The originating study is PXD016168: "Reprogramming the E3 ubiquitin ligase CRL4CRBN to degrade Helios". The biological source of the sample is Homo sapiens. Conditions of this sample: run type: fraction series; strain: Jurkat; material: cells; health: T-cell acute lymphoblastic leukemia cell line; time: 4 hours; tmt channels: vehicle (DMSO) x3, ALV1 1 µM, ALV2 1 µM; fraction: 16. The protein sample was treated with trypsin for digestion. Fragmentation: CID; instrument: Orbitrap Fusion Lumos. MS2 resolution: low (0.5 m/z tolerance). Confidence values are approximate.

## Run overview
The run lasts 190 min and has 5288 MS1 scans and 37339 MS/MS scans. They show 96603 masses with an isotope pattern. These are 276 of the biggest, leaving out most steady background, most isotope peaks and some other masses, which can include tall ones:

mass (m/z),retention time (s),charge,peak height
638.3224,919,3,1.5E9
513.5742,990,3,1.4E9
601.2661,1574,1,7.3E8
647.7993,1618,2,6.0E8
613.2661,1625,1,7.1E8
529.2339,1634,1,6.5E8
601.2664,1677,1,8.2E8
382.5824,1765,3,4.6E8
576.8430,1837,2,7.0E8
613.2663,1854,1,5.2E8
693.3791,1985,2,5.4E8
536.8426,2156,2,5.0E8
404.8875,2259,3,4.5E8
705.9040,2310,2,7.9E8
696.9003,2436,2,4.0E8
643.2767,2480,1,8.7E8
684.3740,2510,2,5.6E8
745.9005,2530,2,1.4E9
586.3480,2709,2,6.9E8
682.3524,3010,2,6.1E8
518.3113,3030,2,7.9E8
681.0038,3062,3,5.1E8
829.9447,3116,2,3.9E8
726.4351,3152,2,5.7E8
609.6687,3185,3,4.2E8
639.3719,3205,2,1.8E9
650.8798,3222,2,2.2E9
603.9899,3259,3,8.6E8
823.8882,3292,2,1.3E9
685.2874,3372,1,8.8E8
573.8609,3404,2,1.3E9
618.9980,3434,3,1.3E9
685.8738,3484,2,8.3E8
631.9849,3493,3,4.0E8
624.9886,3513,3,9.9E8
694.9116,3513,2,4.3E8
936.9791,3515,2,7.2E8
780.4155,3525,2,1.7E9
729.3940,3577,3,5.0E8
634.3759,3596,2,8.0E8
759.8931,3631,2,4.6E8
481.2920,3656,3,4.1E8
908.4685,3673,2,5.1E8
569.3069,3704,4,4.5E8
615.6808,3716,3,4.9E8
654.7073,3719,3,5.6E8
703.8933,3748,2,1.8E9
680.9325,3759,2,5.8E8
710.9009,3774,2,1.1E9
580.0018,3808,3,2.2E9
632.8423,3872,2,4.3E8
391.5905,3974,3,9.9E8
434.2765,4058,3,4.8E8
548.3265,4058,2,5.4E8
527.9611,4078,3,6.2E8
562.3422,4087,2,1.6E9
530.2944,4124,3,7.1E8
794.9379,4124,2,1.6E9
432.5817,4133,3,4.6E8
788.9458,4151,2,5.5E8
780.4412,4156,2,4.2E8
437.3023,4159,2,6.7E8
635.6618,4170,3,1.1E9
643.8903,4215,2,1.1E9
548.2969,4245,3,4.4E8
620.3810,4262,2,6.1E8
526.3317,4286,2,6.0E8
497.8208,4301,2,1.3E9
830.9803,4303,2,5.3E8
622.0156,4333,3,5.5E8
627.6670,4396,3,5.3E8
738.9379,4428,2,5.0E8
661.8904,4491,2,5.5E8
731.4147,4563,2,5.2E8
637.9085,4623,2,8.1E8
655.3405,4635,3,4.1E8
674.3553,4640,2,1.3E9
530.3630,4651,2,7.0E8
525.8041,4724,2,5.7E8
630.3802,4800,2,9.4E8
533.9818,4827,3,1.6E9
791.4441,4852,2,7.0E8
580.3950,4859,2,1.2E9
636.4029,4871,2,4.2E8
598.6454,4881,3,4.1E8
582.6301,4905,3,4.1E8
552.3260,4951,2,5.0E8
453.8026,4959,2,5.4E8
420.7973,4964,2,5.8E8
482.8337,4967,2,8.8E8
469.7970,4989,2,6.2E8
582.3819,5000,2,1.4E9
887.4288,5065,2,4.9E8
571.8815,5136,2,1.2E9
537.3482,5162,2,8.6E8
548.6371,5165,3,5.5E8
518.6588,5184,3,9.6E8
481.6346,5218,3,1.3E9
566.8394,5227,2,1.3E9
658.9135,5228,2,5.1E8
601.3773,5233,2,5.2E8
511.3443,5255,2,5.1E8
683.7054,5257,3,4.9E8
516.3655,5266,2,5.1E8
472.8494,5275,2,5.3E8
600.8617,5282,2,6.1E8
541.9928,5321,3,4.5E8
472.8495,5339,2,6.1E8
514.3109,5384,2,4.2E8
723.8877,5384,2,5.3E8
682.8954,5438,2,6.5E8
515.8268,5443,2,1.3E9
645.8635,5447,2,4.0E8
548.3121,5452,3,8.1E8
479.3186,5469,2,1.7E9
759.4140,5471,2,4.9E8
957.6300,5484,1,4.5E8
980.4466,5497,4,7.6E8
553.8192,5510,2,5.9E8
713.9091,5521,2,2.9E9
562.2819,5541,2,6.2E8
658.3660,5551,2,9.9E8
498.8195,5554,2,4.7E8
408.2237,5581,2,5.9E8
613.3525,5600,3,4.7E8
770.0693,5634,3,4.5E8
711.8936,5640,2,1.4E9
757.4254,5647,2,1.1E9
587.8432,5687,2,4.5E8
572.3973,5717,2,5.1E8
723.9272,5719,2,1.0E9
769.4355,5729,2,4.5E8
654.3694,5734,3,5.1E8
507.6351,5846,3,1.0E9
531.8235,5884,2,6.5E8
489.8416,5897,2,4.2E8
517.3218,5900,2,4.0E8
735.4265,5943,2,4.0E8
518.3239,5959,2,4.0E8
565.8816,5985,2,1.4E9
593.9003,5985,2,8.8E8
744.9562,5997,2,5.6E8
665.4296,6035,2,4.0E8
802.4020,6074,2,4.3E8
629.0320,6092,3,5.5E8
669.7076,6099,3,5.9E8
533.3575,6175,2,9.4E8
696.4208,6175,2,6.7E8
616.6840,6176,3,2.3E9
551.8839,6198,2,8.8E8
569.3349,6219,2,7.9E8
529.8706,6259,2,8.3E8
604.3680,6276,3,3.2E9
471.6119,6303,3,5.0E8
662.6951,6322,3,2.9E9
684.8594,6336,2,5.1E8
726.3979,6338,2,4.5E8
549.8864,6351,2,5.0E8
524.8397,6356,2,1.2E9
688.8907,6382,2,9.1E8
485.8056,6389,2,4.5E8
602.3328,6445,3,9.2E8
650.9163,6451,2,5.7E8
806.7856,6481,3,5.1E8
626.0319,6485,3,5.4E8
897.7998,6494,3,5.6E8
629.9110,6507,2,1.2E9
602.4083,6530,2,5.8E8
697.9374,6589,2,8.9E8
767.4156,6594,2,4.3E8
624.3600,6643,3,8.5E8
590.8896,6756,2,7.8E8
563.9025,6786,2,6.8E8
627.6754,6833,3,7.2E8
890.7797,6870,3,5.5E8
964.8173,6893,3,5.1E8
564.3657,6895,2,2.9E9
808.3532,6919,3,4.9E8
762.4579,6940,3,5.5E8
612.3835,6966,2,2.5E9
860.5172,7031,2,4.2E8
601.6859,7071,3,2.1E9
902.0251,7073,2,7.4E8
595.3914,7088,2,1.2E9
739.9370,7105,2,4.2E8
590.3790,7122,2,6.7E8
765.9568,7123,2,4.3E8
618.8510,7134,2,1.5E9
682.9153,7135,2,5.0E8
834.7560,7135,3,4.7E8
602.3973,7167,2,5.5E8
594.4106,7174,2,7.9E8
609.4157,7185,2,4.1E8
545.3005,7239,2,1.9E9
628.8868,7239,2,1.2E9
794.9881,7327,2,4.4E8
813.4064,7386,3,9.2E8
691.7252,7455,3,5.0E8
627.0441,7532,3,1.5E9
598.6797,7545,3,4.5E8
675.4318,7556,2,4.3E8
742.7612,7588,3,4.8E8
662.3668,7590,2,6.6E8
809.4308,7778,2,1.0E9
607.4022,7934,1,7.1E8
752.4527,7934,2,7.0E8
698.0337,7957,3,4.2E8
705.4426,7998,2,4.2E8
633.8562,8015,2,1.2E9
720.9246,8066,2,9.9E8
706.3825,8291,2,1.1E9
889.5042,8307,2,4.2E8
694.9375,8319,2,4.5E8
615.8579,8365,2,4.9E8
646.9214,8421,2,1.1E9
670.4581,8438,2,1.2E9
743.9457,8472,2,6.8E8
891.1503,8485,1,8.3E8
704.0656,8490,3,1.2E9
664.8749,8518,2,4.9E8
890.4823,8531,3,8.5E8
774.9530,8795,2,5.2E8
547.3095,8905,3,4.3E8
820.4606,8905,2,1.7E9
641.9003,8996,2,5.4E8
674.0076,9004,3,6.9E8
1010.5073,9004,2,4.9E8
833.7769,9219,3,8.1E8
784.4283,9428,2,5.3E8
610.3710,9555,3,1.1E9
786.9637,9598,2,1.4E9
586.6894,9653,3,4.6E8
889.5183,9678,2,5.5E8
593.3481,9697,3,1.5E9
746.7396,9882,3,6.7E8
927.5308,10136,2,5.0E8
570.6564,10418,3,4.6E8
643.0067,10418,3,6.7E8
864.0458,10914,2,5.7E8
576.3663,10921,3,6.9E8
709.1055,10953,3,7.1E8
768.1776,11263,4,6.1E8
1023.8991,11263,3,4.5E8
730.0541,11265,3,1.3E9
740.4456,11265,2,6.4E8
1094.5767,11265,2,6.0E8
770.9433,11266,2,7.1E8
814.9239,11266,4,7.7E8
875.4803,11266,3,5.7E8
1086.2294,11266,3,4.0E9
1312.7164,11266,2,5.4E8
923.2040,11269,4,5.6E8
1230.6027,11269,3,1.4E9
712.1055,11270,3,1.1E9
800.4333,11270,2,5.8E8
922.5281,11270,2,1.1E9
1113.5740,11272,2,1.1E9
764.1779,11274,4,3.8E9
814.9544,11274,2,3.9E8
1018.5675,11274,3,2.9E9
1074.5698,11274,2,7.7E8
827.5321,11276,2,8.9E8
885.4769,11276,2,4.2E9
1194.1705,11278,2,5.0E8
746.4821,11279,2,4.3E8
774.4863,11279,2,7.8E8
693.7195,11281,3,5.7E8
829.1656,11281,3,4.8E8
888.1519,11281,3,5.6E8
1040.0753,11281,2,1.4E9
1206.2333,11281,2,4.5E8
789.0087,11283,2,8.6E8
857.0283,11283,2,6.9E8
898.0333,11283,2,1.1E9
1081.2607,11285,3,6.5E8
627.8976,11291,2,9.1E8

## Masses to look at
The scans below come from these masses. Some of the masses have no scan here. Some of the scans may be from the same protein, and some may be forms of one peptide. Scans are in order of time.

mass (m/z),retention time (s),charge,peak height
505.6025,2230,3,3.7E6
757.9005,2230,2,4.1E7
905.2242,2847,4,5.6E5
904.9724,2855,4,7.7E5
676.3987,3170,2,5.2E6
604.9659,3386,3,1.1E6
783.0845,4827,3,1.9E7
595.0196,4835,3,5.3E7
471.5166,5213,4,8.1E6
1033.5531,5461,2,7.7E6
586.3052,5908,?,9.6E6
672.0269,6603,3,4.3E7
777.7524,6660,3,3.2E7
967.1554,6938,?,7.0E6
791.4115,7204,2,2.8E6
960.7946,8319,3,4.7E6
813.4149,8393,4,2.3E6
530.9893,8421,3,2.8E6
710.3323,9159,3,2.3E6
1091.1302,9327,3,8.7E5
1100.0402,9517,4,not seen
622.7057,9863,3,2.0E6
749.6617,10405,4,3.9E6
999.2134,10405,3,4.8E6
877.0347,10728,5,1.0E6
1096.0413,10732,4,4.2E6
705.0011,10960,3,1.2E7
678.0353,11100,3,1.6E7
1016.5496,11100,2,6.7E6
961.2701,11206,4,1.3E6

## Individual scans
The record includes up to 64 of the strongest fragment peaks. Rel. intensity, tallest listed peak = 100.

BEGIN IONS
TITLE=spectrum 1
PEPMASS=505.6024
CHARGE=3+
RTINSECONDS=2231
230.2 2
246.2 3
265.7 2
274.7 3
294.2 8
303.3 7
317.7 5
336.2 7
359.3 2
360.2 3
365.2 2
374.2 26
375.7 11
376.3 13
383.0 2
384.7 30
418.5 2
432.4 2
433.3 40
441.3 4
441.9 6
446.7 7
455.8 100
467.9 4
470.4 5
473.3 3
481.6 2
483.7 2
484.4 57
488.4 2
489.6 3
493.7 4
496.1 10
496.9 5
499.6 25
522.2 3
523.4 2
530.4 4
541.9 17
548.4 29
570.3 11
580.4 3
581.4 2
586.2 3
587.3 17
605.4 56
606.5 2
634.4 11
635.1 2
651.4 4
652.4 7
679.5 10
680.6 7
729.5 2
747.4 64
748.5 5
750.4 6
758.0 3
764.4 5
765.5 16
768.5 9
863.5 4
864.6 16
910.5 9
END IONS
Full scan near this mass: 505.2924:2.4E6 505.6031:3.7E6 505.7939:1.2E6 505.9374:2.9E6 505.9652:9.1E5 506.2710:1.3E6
Assignment: [TMT6plex]-M[Oxidation]QELYGDGK[TMT6plex] - very high, 99%
From: 17S U2 SnRNP complex component HTATSF1 (HTATSF1, O43719)
Ion assignments: y3++ at 274.7 | y4-H2O++ at 294.2 | y4++ at 303.3 | b4++ at 374.2 | y1 at 376.3 | y5++ at 384.7 | y2 at 433.3 | y6++ at 441.3 | b5++ at 455.8 | b6++ at 484.4 | prec-H2O+++ at 499.6 | y3-H2O at 530.4 | b7++ at 541.9 | y3 at 548.4 | b8++ or y8++ at 570.3 | y4-H2O at 587.3 | y4 at 605.4 | y4 M+1 at 606.5 | b3 at 634.4 | b4-H2O at 729.5 | b4 at 747.4 | b4 M+1 at 748.5 | y5-H2O at 750.4 | y5 at 768.5 | y6-H2O at 863.5 | b5 at 910.5

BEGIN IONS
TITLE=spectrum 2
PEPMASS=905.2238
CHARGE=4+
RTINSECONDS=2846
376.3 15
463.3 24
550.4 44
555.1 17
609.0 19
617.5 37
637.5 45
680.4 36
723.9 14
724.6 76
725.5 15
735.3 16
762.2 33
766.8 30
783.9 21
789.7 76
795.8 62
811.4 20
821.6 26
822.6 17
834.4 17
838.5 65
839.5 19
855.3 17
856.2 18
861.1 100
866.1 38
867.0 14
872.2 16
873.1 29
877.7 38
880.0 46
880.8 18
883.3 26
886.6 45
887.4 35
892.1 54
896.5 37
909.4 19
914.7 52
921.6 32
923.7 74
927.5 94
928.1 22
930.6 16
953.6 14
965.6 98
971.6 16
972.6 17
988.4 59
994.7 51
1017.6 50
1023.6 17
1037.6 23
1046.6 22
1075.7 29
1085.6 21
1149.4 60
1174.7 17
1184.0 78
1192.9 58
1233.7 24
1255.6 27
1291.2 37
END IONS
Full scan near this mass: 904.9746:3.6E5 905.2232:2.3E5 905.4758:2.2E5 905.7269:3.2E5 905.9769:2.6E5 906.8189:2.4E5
Assignment: [TMT6plex]-GGQVSLTVHGTQQVHSPPEQSPVQANSSSSK[TMT6plex] via the M+1 peak - moderate, 75%
From: MHC class II regulatory factor RFX1 (RFX1, P22670), if the peptide is right
Ion assignments: y1 at 376.3 | y2 at 463.3 | y3 at 550.4 | b9++ at 555.1 | y10++ at 617.5 | y4 at 637.5 | y5 at 724.6 | y5 M+1 at 725.5 | b13++ at 762.2 | b20+++ at 766.8 | b21+++ at 795.8 | b14++ at 811.4 | y6 at 838.5 | y6 M+1 at 839.5 | b23+++ at 861.1 | b15++ at 880.0 | y15++ at 886.6 | y7 at 909.4 | b16++ at 923.7 | b25+++ at 927.5 | b8-H2O at 953.6 | b26+++ at 965.6 | b8 at 971.6 | b28+++ at 1023.6 | y8 at 1037.6 | b20++ at 1149.4 | b21++ at 1192.9 | y10 at 1233.7

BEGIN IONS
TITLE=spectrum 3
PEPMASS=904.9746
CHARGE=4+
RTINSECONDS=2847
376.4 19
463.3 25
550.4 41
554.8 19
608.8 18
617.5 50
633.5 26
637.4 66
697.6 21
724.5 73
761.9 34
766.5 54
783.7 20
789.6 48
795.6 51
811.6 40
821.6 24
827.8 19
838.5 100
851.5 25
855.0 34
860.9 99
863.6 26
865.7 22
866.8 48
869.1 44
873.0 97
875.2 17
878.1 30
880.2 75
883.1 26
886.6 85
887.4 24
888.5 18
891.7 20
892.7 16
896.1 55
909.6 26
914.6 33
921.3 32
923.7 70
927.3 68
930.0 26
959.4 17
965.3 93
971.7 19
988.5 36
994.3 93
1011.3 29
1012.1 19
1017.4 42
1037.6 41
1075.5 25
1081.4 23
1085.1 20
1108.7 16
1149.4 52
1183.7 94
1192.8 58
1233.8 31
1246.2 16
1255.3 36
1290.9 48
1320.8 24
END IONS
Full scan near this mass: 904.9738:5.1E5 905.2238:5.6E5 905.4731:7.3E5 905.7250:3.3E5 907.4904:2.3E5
Assignment: [TMT6plex]-GGQVSLTVHGTQQVHSPPEQSPVQANSSSSK[TMT6plex] - very high, 99%
From: MHC class II regulatory factor RFX1 (RFX1, P22670)
Ion assignments: y1 at 376.4 | y2 at 463.3 | y3 at 550.4 | b9++ at 554.8 | y10++ at 617.5 | y4 at 637.4 | y5 at 724.5 | b20+++ at 766.5 | b21+++ at 795.6 | b14++ at 811.6 | y6 at 838.5 | b23+++ at 860.9 | b15++ at 880.2 | y23+++ at 883.1 | y15++ at 886.6 | y7 at 909.6 | b16++ at 923.7 | b25+++ at 927.3 | y16++ at 930.0 | b26+++ at 965.3 | b8 at 971.7 | b27+++ at 994.3 | y8 at 1037.6 | b30+++ at 1081.4 | b19++ at 1085.1 | b9 at 1108.7 | b20++ at 1149.4 | b21++ at 1192.8 | y10 at 1233.8 | y22-H2O++ at 1246.2 | y22++ at 1255.3 | b23++ at 1290.9 | y11 at 1320.8

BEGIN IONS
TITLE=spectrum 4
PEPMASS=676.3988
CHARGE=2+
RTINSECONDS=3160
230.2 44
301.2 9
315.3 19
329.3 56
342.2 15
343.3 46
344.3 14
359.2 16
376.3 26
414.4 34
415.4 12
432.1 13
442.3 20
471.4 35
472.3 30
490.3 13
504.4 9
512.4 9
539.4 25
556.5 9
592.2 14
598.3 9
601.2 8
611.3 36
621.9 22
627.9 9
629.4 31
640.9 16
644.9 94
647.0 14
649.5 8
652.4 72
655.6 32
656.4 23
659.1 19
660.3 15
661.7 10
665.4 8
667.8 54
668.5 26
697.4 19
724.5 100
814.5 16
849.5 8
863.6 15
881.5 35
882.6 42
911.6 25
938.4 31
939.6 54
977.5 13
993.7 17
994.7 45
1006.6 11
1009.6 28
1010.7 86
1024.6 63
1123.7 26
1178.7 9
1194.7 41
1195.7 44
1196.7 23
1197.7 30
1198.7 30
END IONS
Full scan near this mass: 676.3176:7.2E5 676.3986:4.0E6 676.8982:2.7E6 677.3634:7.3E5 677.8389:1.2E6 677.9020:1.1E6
Assignment: [TMT6plex]-LAGPPQSLPSR - very high, 99%
From: TATA box-binding protein-associated factor RNA polymerase I subunit C (TAF1C, Q15572)
Ion assignments: a1 at 315.3 | y3-NH3 at 342.2 | b1 at 343.3 | y3 at 359.2 | b2 at 414.4 | b2 M+1 at 415.4 | b3 at 471.4 | y4 at 472.3 | b5 at 665.4 | b7-NH3 at 863.6 | y8 at 881.5 | y9 at 938.4 | b8 at 993.7 | y10 at 1009.6

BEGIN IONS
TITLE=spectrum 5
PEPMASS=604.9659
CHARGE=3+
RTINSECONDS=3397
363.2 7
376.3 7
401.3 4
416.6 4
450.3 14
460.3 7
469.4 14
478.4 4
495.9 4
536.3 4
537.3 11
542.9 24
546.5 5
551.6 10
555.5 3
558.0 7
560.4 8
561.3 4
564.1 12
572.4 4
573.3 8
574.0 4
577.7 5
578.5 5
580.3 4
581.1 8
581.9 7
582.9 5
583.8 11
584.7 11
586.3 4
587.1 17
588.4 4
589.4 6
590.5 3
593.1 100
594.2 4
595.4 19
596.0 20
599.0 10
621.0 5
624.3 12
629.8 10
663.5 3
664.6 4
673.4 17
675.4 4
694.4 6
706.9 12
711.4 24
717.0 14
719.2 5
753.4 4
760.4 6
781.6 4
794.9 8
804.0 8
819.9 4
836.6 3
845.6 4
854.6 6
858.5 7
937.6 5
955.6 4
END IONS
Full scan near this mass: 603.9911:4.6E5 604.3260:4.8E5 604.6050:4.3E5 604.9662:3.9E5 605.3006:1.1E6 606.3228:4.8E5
Assignment: [TMT6plex]-TYSLSSSFSSSSSTR - very high, 99%
From: Cyclin-T1 (CCNT1, O60563)
Ion assignments: y3 at 363.2 | y4 at 450.3 | b7-H2O++ at 469.4 | y5 at 537.3 | b8-H2O++ at 542.9 | y11++ at 560.4 | b9++ at 595.4 | prec-H2O+++ at 599.0 | y6 at 624.3 | b10-H2O++ at 629.8 | b11-H2O++ at 673.4 | b4 at 694.4 | y7 at 711.4 | b12-H2O++ at 717.0 | b5 at 781.6 | y8 at 858.5 | b7-H2O at 937.6 | b7 at 955.6

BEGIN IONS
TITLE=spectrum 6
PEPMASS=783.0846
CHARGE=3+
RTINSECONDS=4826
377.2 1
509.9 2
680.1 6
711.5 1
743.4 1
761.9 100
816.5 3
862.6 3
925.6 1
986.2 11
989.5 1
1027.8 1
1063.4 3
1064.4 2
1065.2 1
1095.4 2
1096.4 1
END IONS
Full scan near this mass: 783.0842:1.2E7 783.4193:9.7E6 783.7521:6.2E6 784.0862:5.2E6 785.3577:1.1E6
Assignment: [TMT6plex]-M[Oxidation]PIEGSENPERPFLEK[TMT6plex] - high, 90%
From: Cyclin-T1 (CCNT1, O60563)
Ion assignments: y9++ at 680.1 | y12++ at 816.5 | y5 at 862.6 | y15++ at 986.2 | b7 at 989.5

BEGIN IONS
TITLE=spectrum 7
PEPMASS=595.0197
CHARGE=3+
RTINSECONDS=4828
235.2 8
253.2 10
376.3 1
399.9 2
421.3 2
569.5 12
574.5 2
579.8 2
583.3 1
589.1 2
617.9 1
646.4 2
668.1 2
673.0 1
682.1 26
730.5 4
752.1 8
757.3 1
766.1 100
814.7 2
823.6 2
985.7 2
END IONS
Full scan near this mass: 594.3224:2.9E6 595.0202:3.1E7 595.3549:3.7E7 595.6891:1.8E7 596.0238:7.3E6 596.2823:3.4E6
Assignment: [TMT6plex]-SIVIRPLEPQPAPH - very high, 99%
From: 116 kDa U5 small nuclear ribonucleoprotein component (EFTUD2, Q15029)
Ion assignments: y2-H2O at 235.2 | y2 at 253.2 | b5++ at 399.9 | y4 at 421.3 | b8++ at 569.5 | prec-H2O+++ at 589.1 | y6 at 646.4 | b10++ at 682.1 | b11++ at 730.5 | b12++ at 766.1 | b13++ at 814.7 | y9 at 985.7

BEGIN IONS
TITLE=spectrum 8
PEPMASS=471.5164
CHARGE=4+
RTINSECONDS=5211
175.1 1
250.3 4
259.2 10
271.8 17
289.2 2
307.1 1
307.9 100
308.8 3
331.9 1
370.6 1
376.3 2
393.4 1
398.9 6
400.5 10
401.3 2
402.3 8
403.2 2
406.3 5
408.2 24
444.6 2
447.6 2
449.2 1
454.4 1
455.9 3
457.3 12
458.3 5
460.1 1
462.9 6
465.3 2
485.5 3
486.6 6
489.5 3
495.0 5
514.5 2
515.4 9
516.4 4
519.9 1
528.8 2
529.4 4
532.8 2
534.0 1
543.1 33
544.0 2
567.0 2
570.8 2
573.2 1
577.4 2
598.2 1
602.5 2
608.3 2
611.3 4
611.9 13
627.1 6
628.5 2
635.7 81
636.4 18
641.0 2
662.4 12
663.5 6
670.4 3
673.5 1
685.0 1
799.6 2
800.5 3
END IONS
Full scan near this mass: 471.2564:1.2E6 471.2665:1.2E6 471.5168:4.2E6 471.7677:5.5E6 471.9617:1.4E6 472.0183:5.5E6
Assignment: [TMT6plex]-IRN[Deamidated]GENGIHFLLNR - moderate, 80%; else [TMT6plex]-IRNGEN[Deamidated]GIHFLLNR - very low, 15%
From: G-rich sequence factor 1 (GRSF1, Q12849)
Ion assignments (best match): b3++ at 307.9 | y6++ at 400.5 | y3 at 402.3 | y3 M+1 at 403.2 | b9+++ at 408.2 | y7++ or b10+++ at 457.3 | y8++ at 485.5 | b7++ at 486.6 | y4 at 515.4 | y4 M+1 at 516.4 | b8++ at 543.1 | b9++ at 611.3 | y11++ at 635.7 | y5 at 662.4 | y5 M+1 at 663.5 | y6 at 799.6 | b5 at 800.5

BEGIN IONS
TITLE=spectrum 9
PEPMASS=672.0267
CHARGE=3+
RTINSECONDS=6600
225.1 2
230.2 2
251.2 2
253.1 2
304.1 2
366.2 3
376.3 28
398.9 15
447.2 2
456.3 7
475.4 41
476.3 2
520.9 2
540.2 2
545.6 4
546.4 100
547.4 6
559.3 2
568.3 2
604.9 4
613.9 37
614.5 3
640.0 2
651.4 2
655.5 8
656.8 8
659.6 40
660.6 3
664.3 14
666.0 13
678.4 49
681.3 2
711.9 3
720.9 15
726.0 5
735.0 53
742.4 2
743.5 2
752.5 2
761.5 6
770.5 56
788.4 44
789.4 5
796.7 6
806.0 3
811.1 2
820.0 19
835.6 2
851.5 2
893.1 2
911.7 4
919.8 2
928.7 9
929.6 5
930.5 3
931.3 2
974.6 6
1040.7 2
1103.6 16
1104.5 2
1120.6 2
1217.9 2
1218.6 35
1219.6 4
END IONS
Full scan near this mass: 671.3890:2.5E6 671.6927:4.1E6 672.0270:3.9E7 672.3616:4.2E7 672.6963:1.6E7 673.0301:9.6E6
Assignment: [TMT6plex]-N[Deamidated]LTNDWEDHLAVK[TMT6plex] - high, 85%; else [TMT6plex]-NLTN[Deamidated]DWEDHLAVK[TMT6plex] - very low, 15%
From: Heat shock protein HSP 90-alpha A2 (HSP90AA2P, Q14568)
Ion assignments (best match): y1 at 376.3 | y5++ at 398.9 | y6++ at 456.3 | y2 at 475.4 | y2 M+1 at 476.3 | y3 at 546.4 | y3 M+1 at 547.4 | b3 at 559.3 | y8-H2O++ at 604.9 | y8++ at 613.9 | b4-H2O at 655.5 | y4 at 659.6 | y4 M+1 at 660.6 | prec-H2O+++ at 666.0 | b9++ at 678.4 | b10-H2O++ at 726.0 | b10++ at 735.0 | b11-H2O++ at 761.5 | b11++ or b5-H2O at 770.5 | b5 at 788.4 | b5 M+1 at 789.4 | y5 at 796.7 | b12++ at 820.0 | y12++ at 835.6 | y6 at 911.7 | b6 at 974.6 | y7 at 1040.7 | b7 at 1103.6 | b7 M+1 at 1104.5 | b8 at 1218.6 | b8 M+1 at 1219.6

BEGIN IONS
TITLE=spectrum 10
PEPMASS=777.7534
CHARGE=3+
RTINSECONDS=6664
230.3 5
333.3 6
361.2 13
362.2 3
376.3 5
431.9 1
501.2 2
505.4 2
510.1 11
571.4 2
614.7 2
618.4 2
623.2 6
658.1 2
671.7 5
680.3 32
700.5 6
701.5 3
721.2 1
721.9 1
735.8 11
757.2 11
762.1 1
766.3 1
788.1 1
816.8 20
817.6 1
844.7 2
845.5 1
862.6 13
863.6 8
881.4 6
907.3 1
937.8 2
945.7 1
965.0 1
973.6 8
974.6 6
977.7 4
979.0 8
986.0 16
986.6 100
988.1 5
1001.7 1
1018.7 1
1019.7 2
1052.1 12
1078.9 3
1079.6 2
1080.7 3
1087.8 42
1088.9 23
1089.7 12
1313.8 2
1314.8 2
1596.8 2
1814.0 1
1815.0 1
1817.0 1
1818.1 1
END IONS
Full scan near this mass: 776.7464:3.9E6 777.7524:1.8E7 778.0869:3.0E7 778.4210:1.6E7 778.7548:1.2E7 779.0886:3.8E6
Against scan 6, this peptide measures about 15.99 Da lighter. Shared peaks include that scan's y5, y9++, y12++ and y15++. Moved by the same mass: scan 6's b7 to 973.6.
Assignment: [TMT6plex]-MPIEGSENPERPFLEK[TMT6plex] - very high, 99%
From: Cyclin-T1 (CCNT1, O60563)
Ion assignments: a1 at 333.3 | b1 at 361.2 | b1 M+1 at 362.2 | y1 at 376.3 | y2 at 505.4 | y6++ at 510.1 | b3 at 571.4 | y3 at 618.4 | y8++ at 623.2 | y9++ at 680.3 | b4 at 700.5 | b4 M+1 at 701.5 | b11++ or y10-H2O++ at 735.8 | y12++ at 816.8 | y5 at 862.6 | y5 M+1 at 863.6 | y13++ at 881.4 | b7 at 973.6 | b7 M+1 at 974.6 | b15++ at 979.0 | y15++ at 986.0 | y6 at 1018.7 | b8 at 1087.8 | b8 M+1 at 1088.9 | b10 at 1313.8 | b10 M+1 at 1314.8

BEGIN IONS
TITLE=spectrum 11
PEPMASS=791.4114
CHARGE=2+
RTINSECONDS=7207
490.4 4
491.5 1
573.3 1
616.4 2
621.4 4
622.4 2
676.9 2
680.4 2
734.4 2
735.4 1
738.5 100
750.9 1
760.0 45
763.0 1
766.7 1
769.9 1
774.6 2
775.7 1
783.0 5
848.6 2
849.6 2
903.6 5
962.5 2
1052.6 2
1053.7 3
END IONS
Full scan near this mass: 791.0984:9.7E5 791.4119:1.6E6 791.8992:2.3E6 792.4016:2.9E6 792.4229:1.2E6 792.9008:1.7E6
Assignment: TEEGLGFNIMGGK[TMT6plex] - high, 85%
From: Protein lin-7 homolog C (LIN7C, Q9NUP9)
Ion assignments: y3 at 490.4 | y3 M+1 at 491.5 | y4 at 621.4

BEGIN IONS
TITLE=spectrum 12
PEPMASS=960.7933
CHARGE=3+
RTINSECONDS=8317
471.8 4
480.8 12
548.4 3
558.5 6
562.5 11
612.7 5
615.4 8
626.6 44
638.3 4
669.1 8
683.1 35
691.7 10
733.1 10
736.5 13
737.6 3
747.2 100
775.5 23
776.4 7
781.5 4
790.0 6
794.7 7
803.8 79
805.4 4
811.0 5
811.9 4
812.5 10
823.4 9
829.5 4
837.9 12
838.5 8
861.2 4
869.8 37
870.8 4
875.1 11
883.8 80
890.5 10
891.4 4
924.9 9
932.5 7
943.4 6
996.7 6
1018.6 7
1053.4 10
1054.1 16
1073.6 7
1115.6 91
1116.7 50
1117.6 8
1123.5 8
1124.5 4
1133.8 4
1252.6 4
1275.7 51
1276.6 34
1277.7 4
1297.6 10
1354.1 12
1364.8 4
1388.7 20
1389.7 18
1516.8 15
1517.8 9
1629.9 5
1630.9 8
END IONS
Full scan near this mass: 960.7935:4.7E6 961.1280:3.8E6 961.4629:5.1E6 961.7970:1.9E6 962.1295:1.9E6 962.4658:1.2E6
Assignment: [TMT6plex]-DYVESHYQLQLC[Carbamidomethyl]PGADC[Carbamidomethyl]PMVIR - very high, 99%
From: E3 ubiquitin-protein ligase ARIH2 (ARIH2, O95376)
Ion assignments: b6++ at 480.8 | y10++ at 558.5 | b7++ at 562.5 | y5 at 615.4 | b8++ at 626.6 | y11++ at 638.3 | b9++ at 683.1 | b4 at 736.5 | b4 M+1 at 737.6 | b10++ at 747.2 | y6 at 775.5 | y6 M+1 at 776.4 | b11-H2O++ at 794.7 | b11++ at 803.8 | b5-H2O at 805.4 | b5 at 823.4 | b12++ at 883.8 | y7 at 890.5 | y7 M+1 at 891.4 | y9 at 1018.6 | b16++ at 1053.4 | y10 at 1115.6 | y10 M+1 at 1116.7 | b7 at 1123.5 | b17++ at 1133.8 | y11 at 1275.7 | y11 M+1 at 1276.6 | b21++ at 1354.1 | b9 at 1364.8 | y12 at 1388.7 | y12 M+1 at 1389.7 | y13 at 1516.8 | y13 M+1 at 1517.8 | y14 at 1629.9

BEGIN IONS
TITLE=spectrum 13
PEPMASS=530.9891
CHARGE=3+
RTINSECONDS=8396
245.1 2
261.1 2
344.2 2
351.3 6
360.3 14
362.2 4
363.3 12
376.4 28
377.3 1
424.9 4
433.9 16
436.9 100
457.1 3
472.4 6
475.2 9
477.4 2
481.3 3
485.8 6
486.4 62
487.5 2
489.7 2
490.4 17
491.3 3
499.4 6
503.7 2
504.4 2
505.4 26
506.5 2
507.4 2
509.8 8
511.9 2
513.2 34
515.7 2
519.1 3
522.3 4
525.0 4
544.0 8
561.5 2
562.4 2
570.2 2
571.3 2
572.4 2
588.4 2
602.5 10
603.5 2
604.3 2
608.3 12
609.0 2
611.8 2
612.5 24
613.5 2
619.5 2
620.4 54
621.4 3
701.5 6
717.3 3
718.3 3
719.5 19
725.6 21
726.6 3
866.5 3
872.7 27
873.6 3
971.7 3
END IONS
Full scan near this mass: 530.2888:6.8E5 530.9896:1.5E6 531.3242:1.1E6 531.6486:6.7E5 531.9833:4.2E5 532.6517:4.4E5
Assignment: [TMT6plex]-GIVILM[Oxidation]VDEK[TMT6plex] - very high, 99%
From: Exosome RNA helicase MTR4 (MTREX, P42285)
Ion assignments: y4++ at 360.3 | b5++ at 363.3 | y1 at 376.4 | y1 M+1 at 377.3 | y5++ at 433.9 | b6++ at 436.9 | b7++ at 486.4 | y6++ at 490.4 | b3 at 499.4 | y2 at 505.4 | y2 M+1 at 506.5 | b8++ at 544.0 | y3-H2O at 602.5 | y3-H2O M+1 at 603.5 | b9++ at 608.3 | b4 at 612.5 | b4 M+1 at 613.5 | y3 at 620.4 | y3 M+1 at 621.4 | y4-H2O at 701.5 | y4 at 719.5 | b5 at 725.6 | b5 M+1 at 726.6 | y5 at 866.5 | b6 at 872.7 | b6 M+1 at 873.6 | b7 at 971.7

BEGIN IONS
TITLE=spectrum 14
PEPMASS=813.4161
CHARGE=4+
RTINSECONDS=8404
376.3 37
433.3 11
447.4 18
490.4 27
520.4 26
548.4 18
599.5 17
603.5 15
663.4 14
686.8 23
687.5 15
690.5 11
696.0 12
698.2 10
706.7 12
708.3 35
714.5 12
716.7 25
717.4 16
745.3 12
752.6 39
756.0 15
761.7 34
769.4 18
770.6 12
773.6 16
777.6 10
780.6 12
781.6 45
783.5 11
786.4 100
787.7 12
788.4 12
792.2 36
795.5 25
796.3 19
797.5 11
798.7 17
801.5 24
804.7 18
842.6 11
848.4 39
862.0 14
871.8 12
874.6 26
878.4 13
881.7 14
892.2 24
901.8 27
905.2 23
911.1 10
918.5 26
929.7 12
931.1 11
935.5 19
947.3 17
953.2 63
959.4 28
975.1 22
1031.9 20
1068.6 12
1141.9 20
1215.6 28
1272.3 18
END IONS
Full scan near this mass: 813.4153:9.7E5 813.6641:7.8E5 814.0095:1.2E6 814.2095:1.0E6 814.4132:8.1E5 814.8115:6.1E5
Assignment: no reliable match

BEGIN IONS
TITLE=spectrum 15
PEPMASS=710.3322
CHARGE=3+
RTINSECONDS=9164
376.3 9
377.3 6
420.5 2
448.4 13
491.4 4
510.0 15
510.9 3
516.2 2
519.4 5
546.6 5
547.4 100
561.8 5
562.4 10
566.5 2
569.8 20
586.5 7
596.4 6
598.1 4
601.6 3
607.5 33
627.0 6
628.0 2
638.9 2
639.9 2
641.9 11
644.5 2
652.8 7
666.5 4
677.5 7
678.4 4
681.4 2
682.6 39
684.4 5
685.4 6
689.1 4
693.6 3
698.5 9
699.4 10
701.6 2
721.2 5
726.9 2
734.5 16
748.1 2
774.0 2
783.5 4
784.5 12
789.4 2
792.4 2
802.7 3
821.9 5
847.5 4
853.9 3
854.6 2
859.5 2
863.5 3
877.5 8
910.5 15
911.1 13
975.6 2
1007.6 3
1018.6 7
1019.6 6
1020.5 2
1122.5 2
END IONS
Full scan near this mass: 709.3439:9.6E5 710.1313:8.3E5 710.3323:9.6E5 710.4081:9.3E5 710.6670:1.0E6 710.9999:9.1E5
Assignment: [TMT6plex]-HDFC[Carbamidomethyl]WM[Oxidation]C[Carbamidomethyl]LGDWK[TMT6plex] - very high, 99%
From: E3 ubiquitin-protein ligase ARIH2 (ARIH2, O95376)
Ion assignments: y1 at 376.3 | b6++ at 561.8 | y2 at 562.4 | b7++ at 641.9 | y3 at 677.5 | y3 M+1 at 678.4 | b8++ at 698.5 | b9++ at 726.9 | y4 at 734.5 | b10++ at 784.5 | b4 at 789.4 | y5 at 847.5 | b11++ at 877.5 | y6 at 1007.6 | b6 at 1122.5

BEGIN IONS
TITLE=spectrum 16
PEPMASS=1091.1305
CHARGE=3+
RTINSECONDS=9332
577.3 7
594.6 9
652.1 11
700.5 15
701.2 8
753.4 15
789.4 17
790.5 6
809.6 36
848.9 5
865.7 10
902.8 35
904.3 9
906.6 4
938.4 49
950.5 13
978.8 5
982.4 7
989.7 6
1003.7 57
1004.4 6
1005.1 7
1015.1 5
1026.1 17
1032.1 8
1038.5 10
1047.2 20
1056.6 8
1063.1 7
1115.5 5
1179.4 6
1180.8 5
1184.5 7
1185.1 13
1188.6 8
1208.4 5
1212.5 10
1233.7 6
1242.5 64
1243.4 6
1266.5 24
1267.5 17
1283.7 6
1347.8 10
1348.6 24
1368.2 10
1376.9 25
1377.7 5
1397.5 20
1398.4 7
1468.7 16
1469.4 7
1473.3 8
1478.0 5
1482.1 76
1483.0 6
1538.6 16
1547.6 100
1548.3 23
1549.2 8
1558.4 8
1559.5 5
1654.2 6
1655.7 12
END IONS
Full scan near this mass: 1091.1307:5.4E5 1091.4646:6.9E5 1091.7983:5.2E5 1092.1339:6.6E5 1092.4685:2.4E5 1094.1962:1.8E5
Assignment: [TMT6plex]-IEHTYTGGVDSDLGEAMSDC[Carbamidomethyl]DPDGPLMC[Carbamidomethyl] - high, 90%
From: 116 kDa U5 small nuclear ribonucleoprotein component (EFTUD2, Q15029)
Ion assignments: y5 at 577.3 | b9++ at 594.6 | b10++ at 652.1 | y7 at 789.4 | y7 M+1 at 790.5 | b13++ at 809.6 | b15++ at 902.8 | y8 at 904.3 | b16++ at 938.4 | b17++ at 1003.7 | b18++ at 1047.2 | y10 at 1179.4 | b20++ at 1184.5 | b21++ at 1242.5 | y11 at 1266.5 | y11 M+1 at 1267.5 | b24++ at 1376.9 | y12 at 1397.5 | y12 M+1 at 1398.4 | y13 at 1468.7 | b26++ at 1482.1 | b27++ at 1547.6

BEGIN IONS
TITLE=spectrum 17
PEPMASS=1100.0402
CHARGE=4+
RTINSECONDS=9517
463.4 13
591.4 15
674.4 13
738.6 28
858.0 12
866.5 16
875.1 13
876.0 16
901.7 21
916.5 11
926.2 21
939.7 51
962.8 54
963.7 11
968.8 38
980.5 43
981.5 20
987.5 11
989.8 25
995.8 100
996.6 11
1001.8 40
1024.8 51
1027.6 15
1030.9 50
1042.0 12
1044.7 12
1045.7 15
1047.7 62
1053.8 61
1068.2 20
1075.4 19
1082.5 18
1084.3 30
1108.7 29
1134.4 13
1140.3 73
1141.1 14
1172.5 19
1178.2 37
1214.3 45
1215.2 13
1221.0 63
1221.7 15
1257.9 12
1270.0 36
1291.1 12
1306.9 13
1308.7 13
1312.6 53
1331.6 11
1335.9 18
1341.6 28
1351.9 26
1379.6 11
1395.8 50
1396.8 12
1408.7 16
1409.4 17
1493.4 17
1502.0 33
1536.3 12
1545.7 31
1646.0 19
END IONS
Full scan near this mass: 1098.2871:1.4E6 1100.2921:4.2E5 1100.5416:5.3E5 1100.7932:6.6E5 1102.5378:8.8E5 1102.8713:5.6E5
Assignment: [TMT6plex]-SMIGEPTNFVHTAHVGSGDLFSGMNSVSSIQNQM[Oxidation]QSK[TMT6plex] - very high, 99%
From: CDC42 small effector protein 2 (CDC42SE2, Q9NRR3)
Ion assignments: y2 at 463.4 | y3 at 591.4 | y4 at 738.6 | b23+++ at 858.0 | y5 at 866.5 | b24+++ at 901.7 | b15++ at 926.2 | b25+++ at 939.7 | b26+++ at 968.8 | y6 at 980.5 | y6 M+1 at 981.5 | b27+++ at 1001.8 | b28+++ at 1030.9 | b19++ at 1084.3 | y7 at 1108.7 | b31+++ at 1140.3 | b32+++ at 1178.2 | b21++ at 1214.3 | b33+++ at 1221.0 | b22++ at 1257.9 | b34+++ at 1270.0 | y9 at 1308.7 | b35+++ at 1312.6 | b36+++ at 1341.6 | b24++ at 1351.9 | y10 at 1395.8 | y10 M+1 at 1396.8 | b25++ at 1408.7 | b27++ at 1502.0 | b28-H2O++ at 1536.3 | b28++ at 1545.7

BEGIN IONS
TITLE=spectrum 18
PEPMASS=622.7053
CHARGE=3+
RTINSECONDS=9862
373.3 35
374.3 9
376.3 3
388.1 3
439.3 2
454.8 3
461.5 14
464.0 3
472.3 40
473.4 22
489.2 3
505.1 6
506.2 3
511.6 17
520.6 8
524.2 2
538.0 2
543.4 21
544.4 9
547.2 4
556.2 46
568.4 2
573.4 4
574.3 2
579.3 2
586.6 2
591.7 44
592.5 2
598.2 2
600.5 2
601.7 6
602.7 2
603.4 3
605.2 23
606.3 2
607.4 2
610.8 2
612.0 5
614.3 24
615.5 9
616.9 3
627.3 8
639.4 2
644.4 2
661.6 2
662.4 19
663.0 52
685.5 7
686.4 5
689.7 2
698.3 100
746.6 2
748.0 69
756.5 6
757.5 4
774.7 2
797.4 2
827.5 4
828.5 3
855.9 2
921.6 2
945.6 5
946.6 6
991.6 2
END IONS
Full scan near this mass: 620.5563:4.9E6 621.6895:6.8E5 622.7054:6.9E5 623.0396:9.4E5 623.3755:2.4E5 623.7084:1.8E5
Assignment: [TMT6plex]-ASLLPQSLAAAAAVPTR - very high, 99%
From: G-rich sequence factor 1 (GRSF1, Q12849)
Ion assignments: y3 at 373.3 | y3 M+1 at 374.3 | y4 at 472.3 | b8-H2O++ at 511.6 | b8++ at 520.6 | y5 at 543.4 | y5 M+1 at 544.4 | b9++ at 556.2 | b10++ at 591.7 | y6 at 614.3 | y6 M+1 at 615.5 | y13++ or b11++ at 627.3 | b12++ at 662.4 | y7 at 685.5 | b13++ at 698.3 | y8 at 756.5 | y9 at 827.5

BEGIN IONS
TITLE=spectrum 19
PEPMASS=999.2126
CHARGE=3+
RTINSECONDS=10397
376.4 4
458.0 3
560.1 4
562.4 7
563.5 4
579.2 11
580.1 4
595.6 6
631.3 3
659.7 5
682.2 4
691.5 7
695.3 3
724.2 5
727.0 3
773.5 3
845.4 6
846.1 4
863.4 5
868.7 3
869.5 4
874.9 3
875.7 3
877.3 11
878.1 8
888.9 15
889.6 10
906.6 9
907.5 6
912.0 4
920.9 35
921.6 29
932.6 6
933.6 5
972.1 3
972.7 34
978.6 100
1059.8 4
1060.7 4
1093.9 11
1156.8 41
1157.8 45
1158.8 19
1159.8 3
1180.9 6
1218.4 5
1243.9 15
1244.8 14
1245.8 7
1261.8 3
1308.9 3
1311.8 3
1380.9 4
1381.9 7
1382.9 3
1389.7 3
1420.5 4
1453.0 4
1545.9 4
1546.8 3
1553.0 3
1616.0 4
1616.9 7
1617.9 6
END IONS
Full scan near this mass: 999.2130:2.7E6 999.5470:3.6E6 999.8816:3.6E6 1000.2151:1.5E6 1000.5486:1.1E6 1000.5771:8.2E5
Assignment: [TMT6plex]-AGQM[Oxidation]VTVWAAGAGVAHSPPSTLVWK[TMT6plex] - high, 90%
From: Lamin-B2 (LMNB2, Q03252)
Ion assignments: y1 at 376.4 | y2 at 562.4 | y8++ at 579.2 | b16++ at 877.3 | b17++ at 920.9 | b7 at 932.6 | y7 at 1059.8 | y8 at 1156.8 | y9 at 1243.9 | y9 M+1 at 1244.8 | y10 at 1380.9 | b15 at 1616.0

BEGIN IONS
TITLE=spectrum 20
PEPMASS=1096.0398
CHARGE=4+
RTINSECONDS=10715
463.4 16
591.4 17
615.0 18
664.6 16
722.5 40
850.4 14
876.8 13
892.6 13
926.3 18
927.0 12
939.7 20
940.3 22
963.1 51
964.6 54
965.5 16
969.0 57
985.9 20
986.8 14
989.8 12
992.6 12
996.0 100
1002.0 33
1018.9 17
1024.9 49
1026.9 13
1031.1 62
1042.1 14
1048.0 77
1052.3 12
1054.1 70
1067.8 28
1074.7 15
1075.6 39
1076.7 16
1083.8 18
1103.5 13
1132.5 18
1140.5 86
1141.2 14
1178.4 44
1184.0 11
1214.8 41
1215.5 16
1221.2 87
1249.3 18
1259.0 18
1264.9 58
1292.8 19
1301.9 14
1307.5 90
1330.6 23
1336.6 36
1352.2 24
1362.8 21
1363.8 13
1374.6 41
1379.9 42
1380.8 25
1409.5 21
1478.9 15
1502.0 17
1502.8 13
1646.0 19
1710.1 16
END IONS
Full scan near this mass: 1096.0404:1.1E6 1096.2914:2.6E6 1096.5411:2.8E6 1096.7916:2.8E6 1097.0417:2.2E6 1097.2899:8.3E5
Compared with scan 17, the neutral mass is about 16.00 Da lighter. The peaks in common include scan 17's b15++, b25+++, b27++, y2 and y3. Shifted by that mass: that scan's y4 to 722.5, y5 to 850.4, y6 to 964.6, y9 to 1292.8, y10 to 1379.9.
Assignment: [TMT6plex]-SMIGEPTNFVHTAHVGSGDLFSGMNSVSSIQNQMQSK[TMT6plex] - high, 90%
From: CDC42 small effector protein 2 (CDC42SE2, Q9NRR3)
Ion assignments: y2 at 463.4 | y3 at 591.4 | y4 at 722.5 | y5 at 850.4 | b14++ at 876.8 | b15++ at 926.3 | b25+++ at 939.7 | y6 at 964.6 | y6 M+1 at 965.5 | b18++ at 1026.9 | y7-H2O at 1074.7 | y9 at 1292.8 | y10-NH3 at 1362.8 | y10-NH3 M+1 at 1363.8 | y10 at 1379.9 | y10 M+1 at 1380.8 | y11 at 1478.9 | b27++ at 1502.0

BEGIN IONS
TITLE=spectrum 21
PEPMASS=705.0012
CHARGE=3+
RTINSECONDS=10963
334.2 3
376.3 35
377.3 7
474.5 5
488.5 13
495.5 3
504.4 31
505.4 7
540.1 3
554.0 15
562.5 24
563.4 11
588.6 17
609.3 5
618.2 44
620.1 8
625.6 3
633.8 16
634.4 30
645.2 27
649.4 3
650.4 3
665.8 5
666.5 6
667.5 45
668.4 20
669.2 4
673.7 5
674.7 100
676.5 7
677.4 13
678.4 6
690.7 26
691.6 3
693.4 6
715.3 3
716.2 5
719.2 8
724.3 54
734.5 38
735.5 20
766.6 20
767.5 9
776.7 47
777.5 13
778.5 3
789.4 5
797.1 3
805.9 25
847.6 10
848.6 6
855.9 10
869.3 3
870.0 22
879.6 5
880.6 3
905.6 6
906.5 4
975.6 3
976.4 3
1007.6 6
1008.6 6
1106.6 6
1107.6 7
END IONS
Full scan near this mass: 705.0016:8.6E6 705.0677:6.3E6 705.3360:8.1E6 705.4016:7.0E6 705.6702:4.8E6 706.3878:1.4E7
Against scan 15, the neutral mass is about 15.99 Da lighter. Shared peaks include scan 15's b4, y1, y2, y3, y4, y5 and y6. Moved by the same mass, divided by the ion's charge: that scan's b6 to 1106.6, b6++ to 554.0, b7++ to 633.8, b8++ to 690.7, b9++ to 719.2.
Assignment: [TMT6plex]-HDFC[Carbamidomethyl]WMC[Carbamidomethyl]LGDWK[TMT6plex] - very high, 99%
From: E3 ubiquitin-protein ligase ARIH2 (ARIH2, O95376)
Ion assignments: y1 at 376.3 | y1 M+1 at 377.3 | b5++ at 488.5 | y6++ at 504.4 | b6++ at 554.0 | y2 at 562.5 | y2 M+1 at 563.4 | b7++ at 633.8 | y3 at 677.4 | y3 M+1 at 678.4 | b8++ at 690.7 | b9++ at 719.2 | y4 at 734.5 | y4 M+1 at 735.5 | b10++ at 776.7 | b4 at 789.4 | y5 at 847.6 | y5 M+1 at 848.6 | b5 at 975.6 | y6 at 1007.6 | b6 at 1106.6

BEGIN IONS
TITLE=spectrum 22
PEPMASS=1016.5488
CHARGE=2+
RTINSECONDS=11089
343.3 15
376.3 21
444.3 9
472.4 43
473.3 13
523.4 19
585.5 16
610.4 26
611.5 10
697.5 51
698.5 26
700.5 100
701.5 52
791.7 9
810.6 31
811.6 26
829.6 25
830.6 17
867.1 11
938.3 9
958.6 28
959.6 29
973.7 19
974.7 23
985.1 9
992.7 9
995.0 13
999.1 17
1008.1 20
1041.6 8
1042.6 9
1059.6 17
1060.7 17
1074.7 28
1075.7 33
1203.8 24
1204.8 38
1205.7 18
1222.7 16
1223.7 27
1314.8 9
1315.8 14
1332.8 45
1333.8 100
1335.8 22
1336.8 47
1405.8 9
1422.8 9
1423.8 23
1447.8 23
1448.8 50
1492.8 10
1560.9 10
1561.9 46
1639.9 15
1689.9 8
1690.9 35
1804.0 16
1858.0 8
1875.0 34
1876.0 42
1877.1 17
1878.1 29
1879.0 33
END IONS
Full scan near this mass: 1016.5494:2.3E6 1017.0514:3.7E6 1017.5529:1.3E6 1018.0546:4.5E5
Assignment: [TMT6plex]-LEIDEETYLSSFK[TMT6plex] - very high, 99%
From: Exosome RNA helicase MTR4 (MTREX, P42285)
Ion assignments: b1 at 343.3 | y1 at 376.3 | a2 at 444.3 | b2 at 472.4 | b2 M+1 at 473.3 | y2 at 523.4 | b3 at 585.5 | y3 at 610.4 | y3 M+1 at 611.5 | y4 at 697.5 | y4 M+1 at 698.5 | b4 at 700.5 | b4 M+1 at 701.5 | y5 at 810.6 | b5 at 829.6 | b6 at 958.6 | y6 at 973.7 | b7-H2O at 1041.6 | b7 at 1059.6 | y7 at 1074.7 | y8 at 1203.8 | b8-H2O at 1204.8 | b8-H2O M+1 at 1205.7 | b8 at 1222.7 | y9-H2O at 1314.8 | y9-NH3 at 1315.8 | y9 at 1332.8 | b9 at 1335.8 | b10 at 1422.8 | y10 at 1447.8 | y11 at 1560.9 | y12 at 1689.9

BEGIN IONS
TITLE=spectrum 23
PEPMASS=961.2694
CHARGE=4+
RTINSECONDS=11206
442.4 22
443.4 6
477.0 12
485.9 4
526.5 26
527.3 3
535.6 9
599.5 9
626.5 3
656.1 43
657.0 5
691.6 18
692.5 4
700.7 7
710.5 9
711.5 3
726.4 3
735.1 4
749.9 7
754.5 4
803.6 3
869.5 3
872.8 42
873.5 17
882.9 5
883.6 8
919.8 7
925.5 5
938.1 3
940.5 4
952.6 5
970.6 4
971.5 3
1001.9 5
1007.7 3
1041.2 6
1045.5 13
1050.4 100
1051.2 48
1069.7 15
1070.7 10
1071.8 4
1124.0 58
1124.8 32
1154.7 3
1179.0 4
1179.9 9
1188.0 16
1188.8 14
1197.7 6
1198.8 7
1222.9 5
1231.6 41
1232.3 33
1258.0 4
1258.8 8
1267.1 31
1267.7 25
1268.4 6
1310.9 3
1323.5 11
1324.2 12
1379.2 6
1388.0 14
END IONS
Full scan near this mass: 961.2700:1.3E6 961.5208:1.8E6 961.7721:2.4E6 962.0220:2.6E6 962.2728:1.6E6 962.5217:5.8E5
Assignment: [TMT6plex]-VIPSQESVQLASQFPGAITLTHSGGHFIPAAAPQR - very high, 99%
From: Esterase OVCA2 (OVCA2, Q8WZ82)
Ion assignments: b2 at 442.4 | b2 M+1 at 443.4 | b9++ at 599.5 | b4 at 626.5 | b10++ at 656.1 | b11++ at 691.6 | y7 at 710.5 | y7 M+1 at 711.5 | b5 at 754.5 | b6 at 883.6 | y21++ at 1050.4 | b8 at 1069.7 | b8 M+1 at 1070.7 | y22++ at 1124.0 | y23++ at 1188.0 | b9 at 1197.7 | y24++ at 1231.6 | y25++ at 1267.1 | b22++ at 1267.7 | b10 at 1310.9 | y26++ at 1323.5

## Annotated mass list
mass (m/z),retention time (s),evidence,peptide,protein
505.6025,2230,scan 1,[TMT6plex]-M[Oxidation]QELYGDGK[TMT6plex],HTATSF1
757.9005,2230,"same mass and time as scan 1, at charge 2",[TMT6plex]-M[Oxidation]QELYGDGK[TMT6plex],HTATSF1
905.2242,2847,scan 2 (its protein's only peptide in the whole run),[TMT6plex]-GGQVSLTVHGTQQVHSPPEQSPVQANSSSSK[TMT6plex] via the M+1 peak (uncertain),"RFX1, if the peptide is right (rests on one peptide)"
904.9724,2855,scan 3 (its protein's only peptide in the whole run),[TMT6plex]-GGQVSLTVHGTQQVHSPPEQSPVQANSSSSK[TMT6plex],RFX1 (rests on one peptide)
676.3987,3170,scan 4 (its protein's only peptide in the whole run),[TMT6plex]-LAGPPQSLPSR,TAF1C (rests on one peptide)
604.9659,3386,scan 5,[TMT6plex]-TYSLSSSFSSSSSTR,CCNT1
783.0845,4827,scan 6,[TMT6plex]-M[Oxidation]PIEGSENPERPFLEK[TMT6plex],CCNT1
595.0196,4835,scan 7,[TMT6plex]-SIVIRPLEPQPAPH,EFTUD2
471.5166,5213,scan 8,[TMT6plex]-IRN[Deamidated]GENGIHFLLNR (site uncertain),GRSF1
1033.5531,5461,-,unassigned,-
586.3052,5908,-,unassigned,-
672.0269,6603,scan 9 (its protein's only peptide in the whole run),[TMT6plex]-N[Deamidated]LTNDWEDHLAVK[TMT6plex] (site uncertain),HSP90AA2P (rests on one peptide)
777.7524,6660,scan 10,[TMT6plex]-MPIEGSENPERPFLEK[TMT6plex],CCNT1
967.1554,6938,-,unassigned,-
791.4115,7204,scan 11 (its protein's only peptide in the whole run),TEEGLGFNIMGGK[TMT6plex],LIN7C (rests on one peptide)
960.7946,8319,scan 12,[TMT6plex]-DYVESHYQLQLC[Carbamidomethyl]PGADC[Carbamidomethyl]PMVIR,ARIH2
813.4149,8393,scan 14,unassigned,-
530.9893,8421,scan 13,[TMT6plex]-GIVILM[Oxidation]VDEK[TMT6plex],MTREX
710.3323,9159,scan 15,[TMT6plex]-HDFC[Carbamidomethyl]WM[Oxidation]C[Carbamidomethyl]LGDWK[TMT6plex],ARIH2
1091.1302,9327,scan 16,[TMT6plex]-IEHTYTGGVDSDLGEAMSDC[Carbamidomethyl]DPDGPLMC[Carbamidomethyl],EFTUD2
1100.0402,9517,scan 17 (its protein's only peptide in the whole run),[TMT6plex]-SMIGEPTNFVHTAHVGSGDLFSGMNSVSSIQNQM[Oxidation]QSK[TMT6plex],CDC42SE2 (rests on one peptide)
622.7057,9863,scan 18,[TMT6plex]-ASLLPQSLAAAAAVPTR,GRSF1
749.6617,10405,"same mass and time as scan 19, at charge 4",[TMT6plex]-AGQM[Oxidation]VTVWAAGAGVAHSPPSTLVWK[TMT6plex],LMNB2
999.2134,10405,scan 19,[TMT6plex]-AGQM[Oxidation]VTVWAAGAGVAHSPPSTLVWK[TMT6plex],LMNB2
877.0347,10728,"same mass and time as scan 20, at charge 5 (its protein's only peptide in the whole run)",[TMT6plex]-SMIGEPTNFVHTAHVGSGDLFSGMNSVSSIQNQMQSK[TMT6plex],CDC42SE2 (rests on one peptide)
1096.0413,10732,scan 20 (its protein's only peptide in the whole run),[TMT6plex]-SMIGEPTNFVHTAHVGSGDLFSGMNSVSSIQNQMQSK[TMT6plex],CDC42SE2 (rests on one peptide)
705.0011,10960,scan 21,[TMT6plex]-HDFC[Carbamidomethyl]WMC[Carbamidomethyl]LGDWK[TMT6plex],ARIH2
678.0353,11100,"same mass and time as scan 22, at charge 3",[TMT6plex]-LEIDEETYLSSFK[TMT6plex],MTREX
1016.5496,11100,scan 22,[TMT6plex]-LEIDEETYLSSFK[TMT6plex],MTREX
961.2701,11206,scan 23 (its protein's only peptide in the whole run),[TMT6plex]-VIPSQESVQLASQFPGAITLTHSGGHFIPAAAPQR,OVCA2 (rests on one peptide)

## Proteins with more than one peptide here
- Scans 5, 6 and 10: 2 peptides of Cyclin-T1 (CCNT1, O60563). These scans cover residues 439-454 and 558-572 of its 726 residues.
- Scans 7 and 16: 2 peptides of 116 kDa U5 small nuclear ribonucleoprotein component (EFTUD2, Q15029). These scans cover residues 449-476 and 915-928 of its 972 residues.
- Scans 8 and 18: 2 peptides of G-rich sequence factor 1 (GRSF1, Q12849). These scans cover residues 99-115 and 175-188 of its 480 residues.
- Scans 12, 15 and 21: 2 peptides of E3 ubiquitin-protein ligase ARIH2 (ARIH2, O95376). These scans cover residues 217-238 and 320-331 of its 493 residues.
- Scans 13 and 22: 2 peptides of Exosome RNA helicase MTR4 (MTREX, P42285). These scans cover residues 533-542 and 951-963 of its 1042 residues.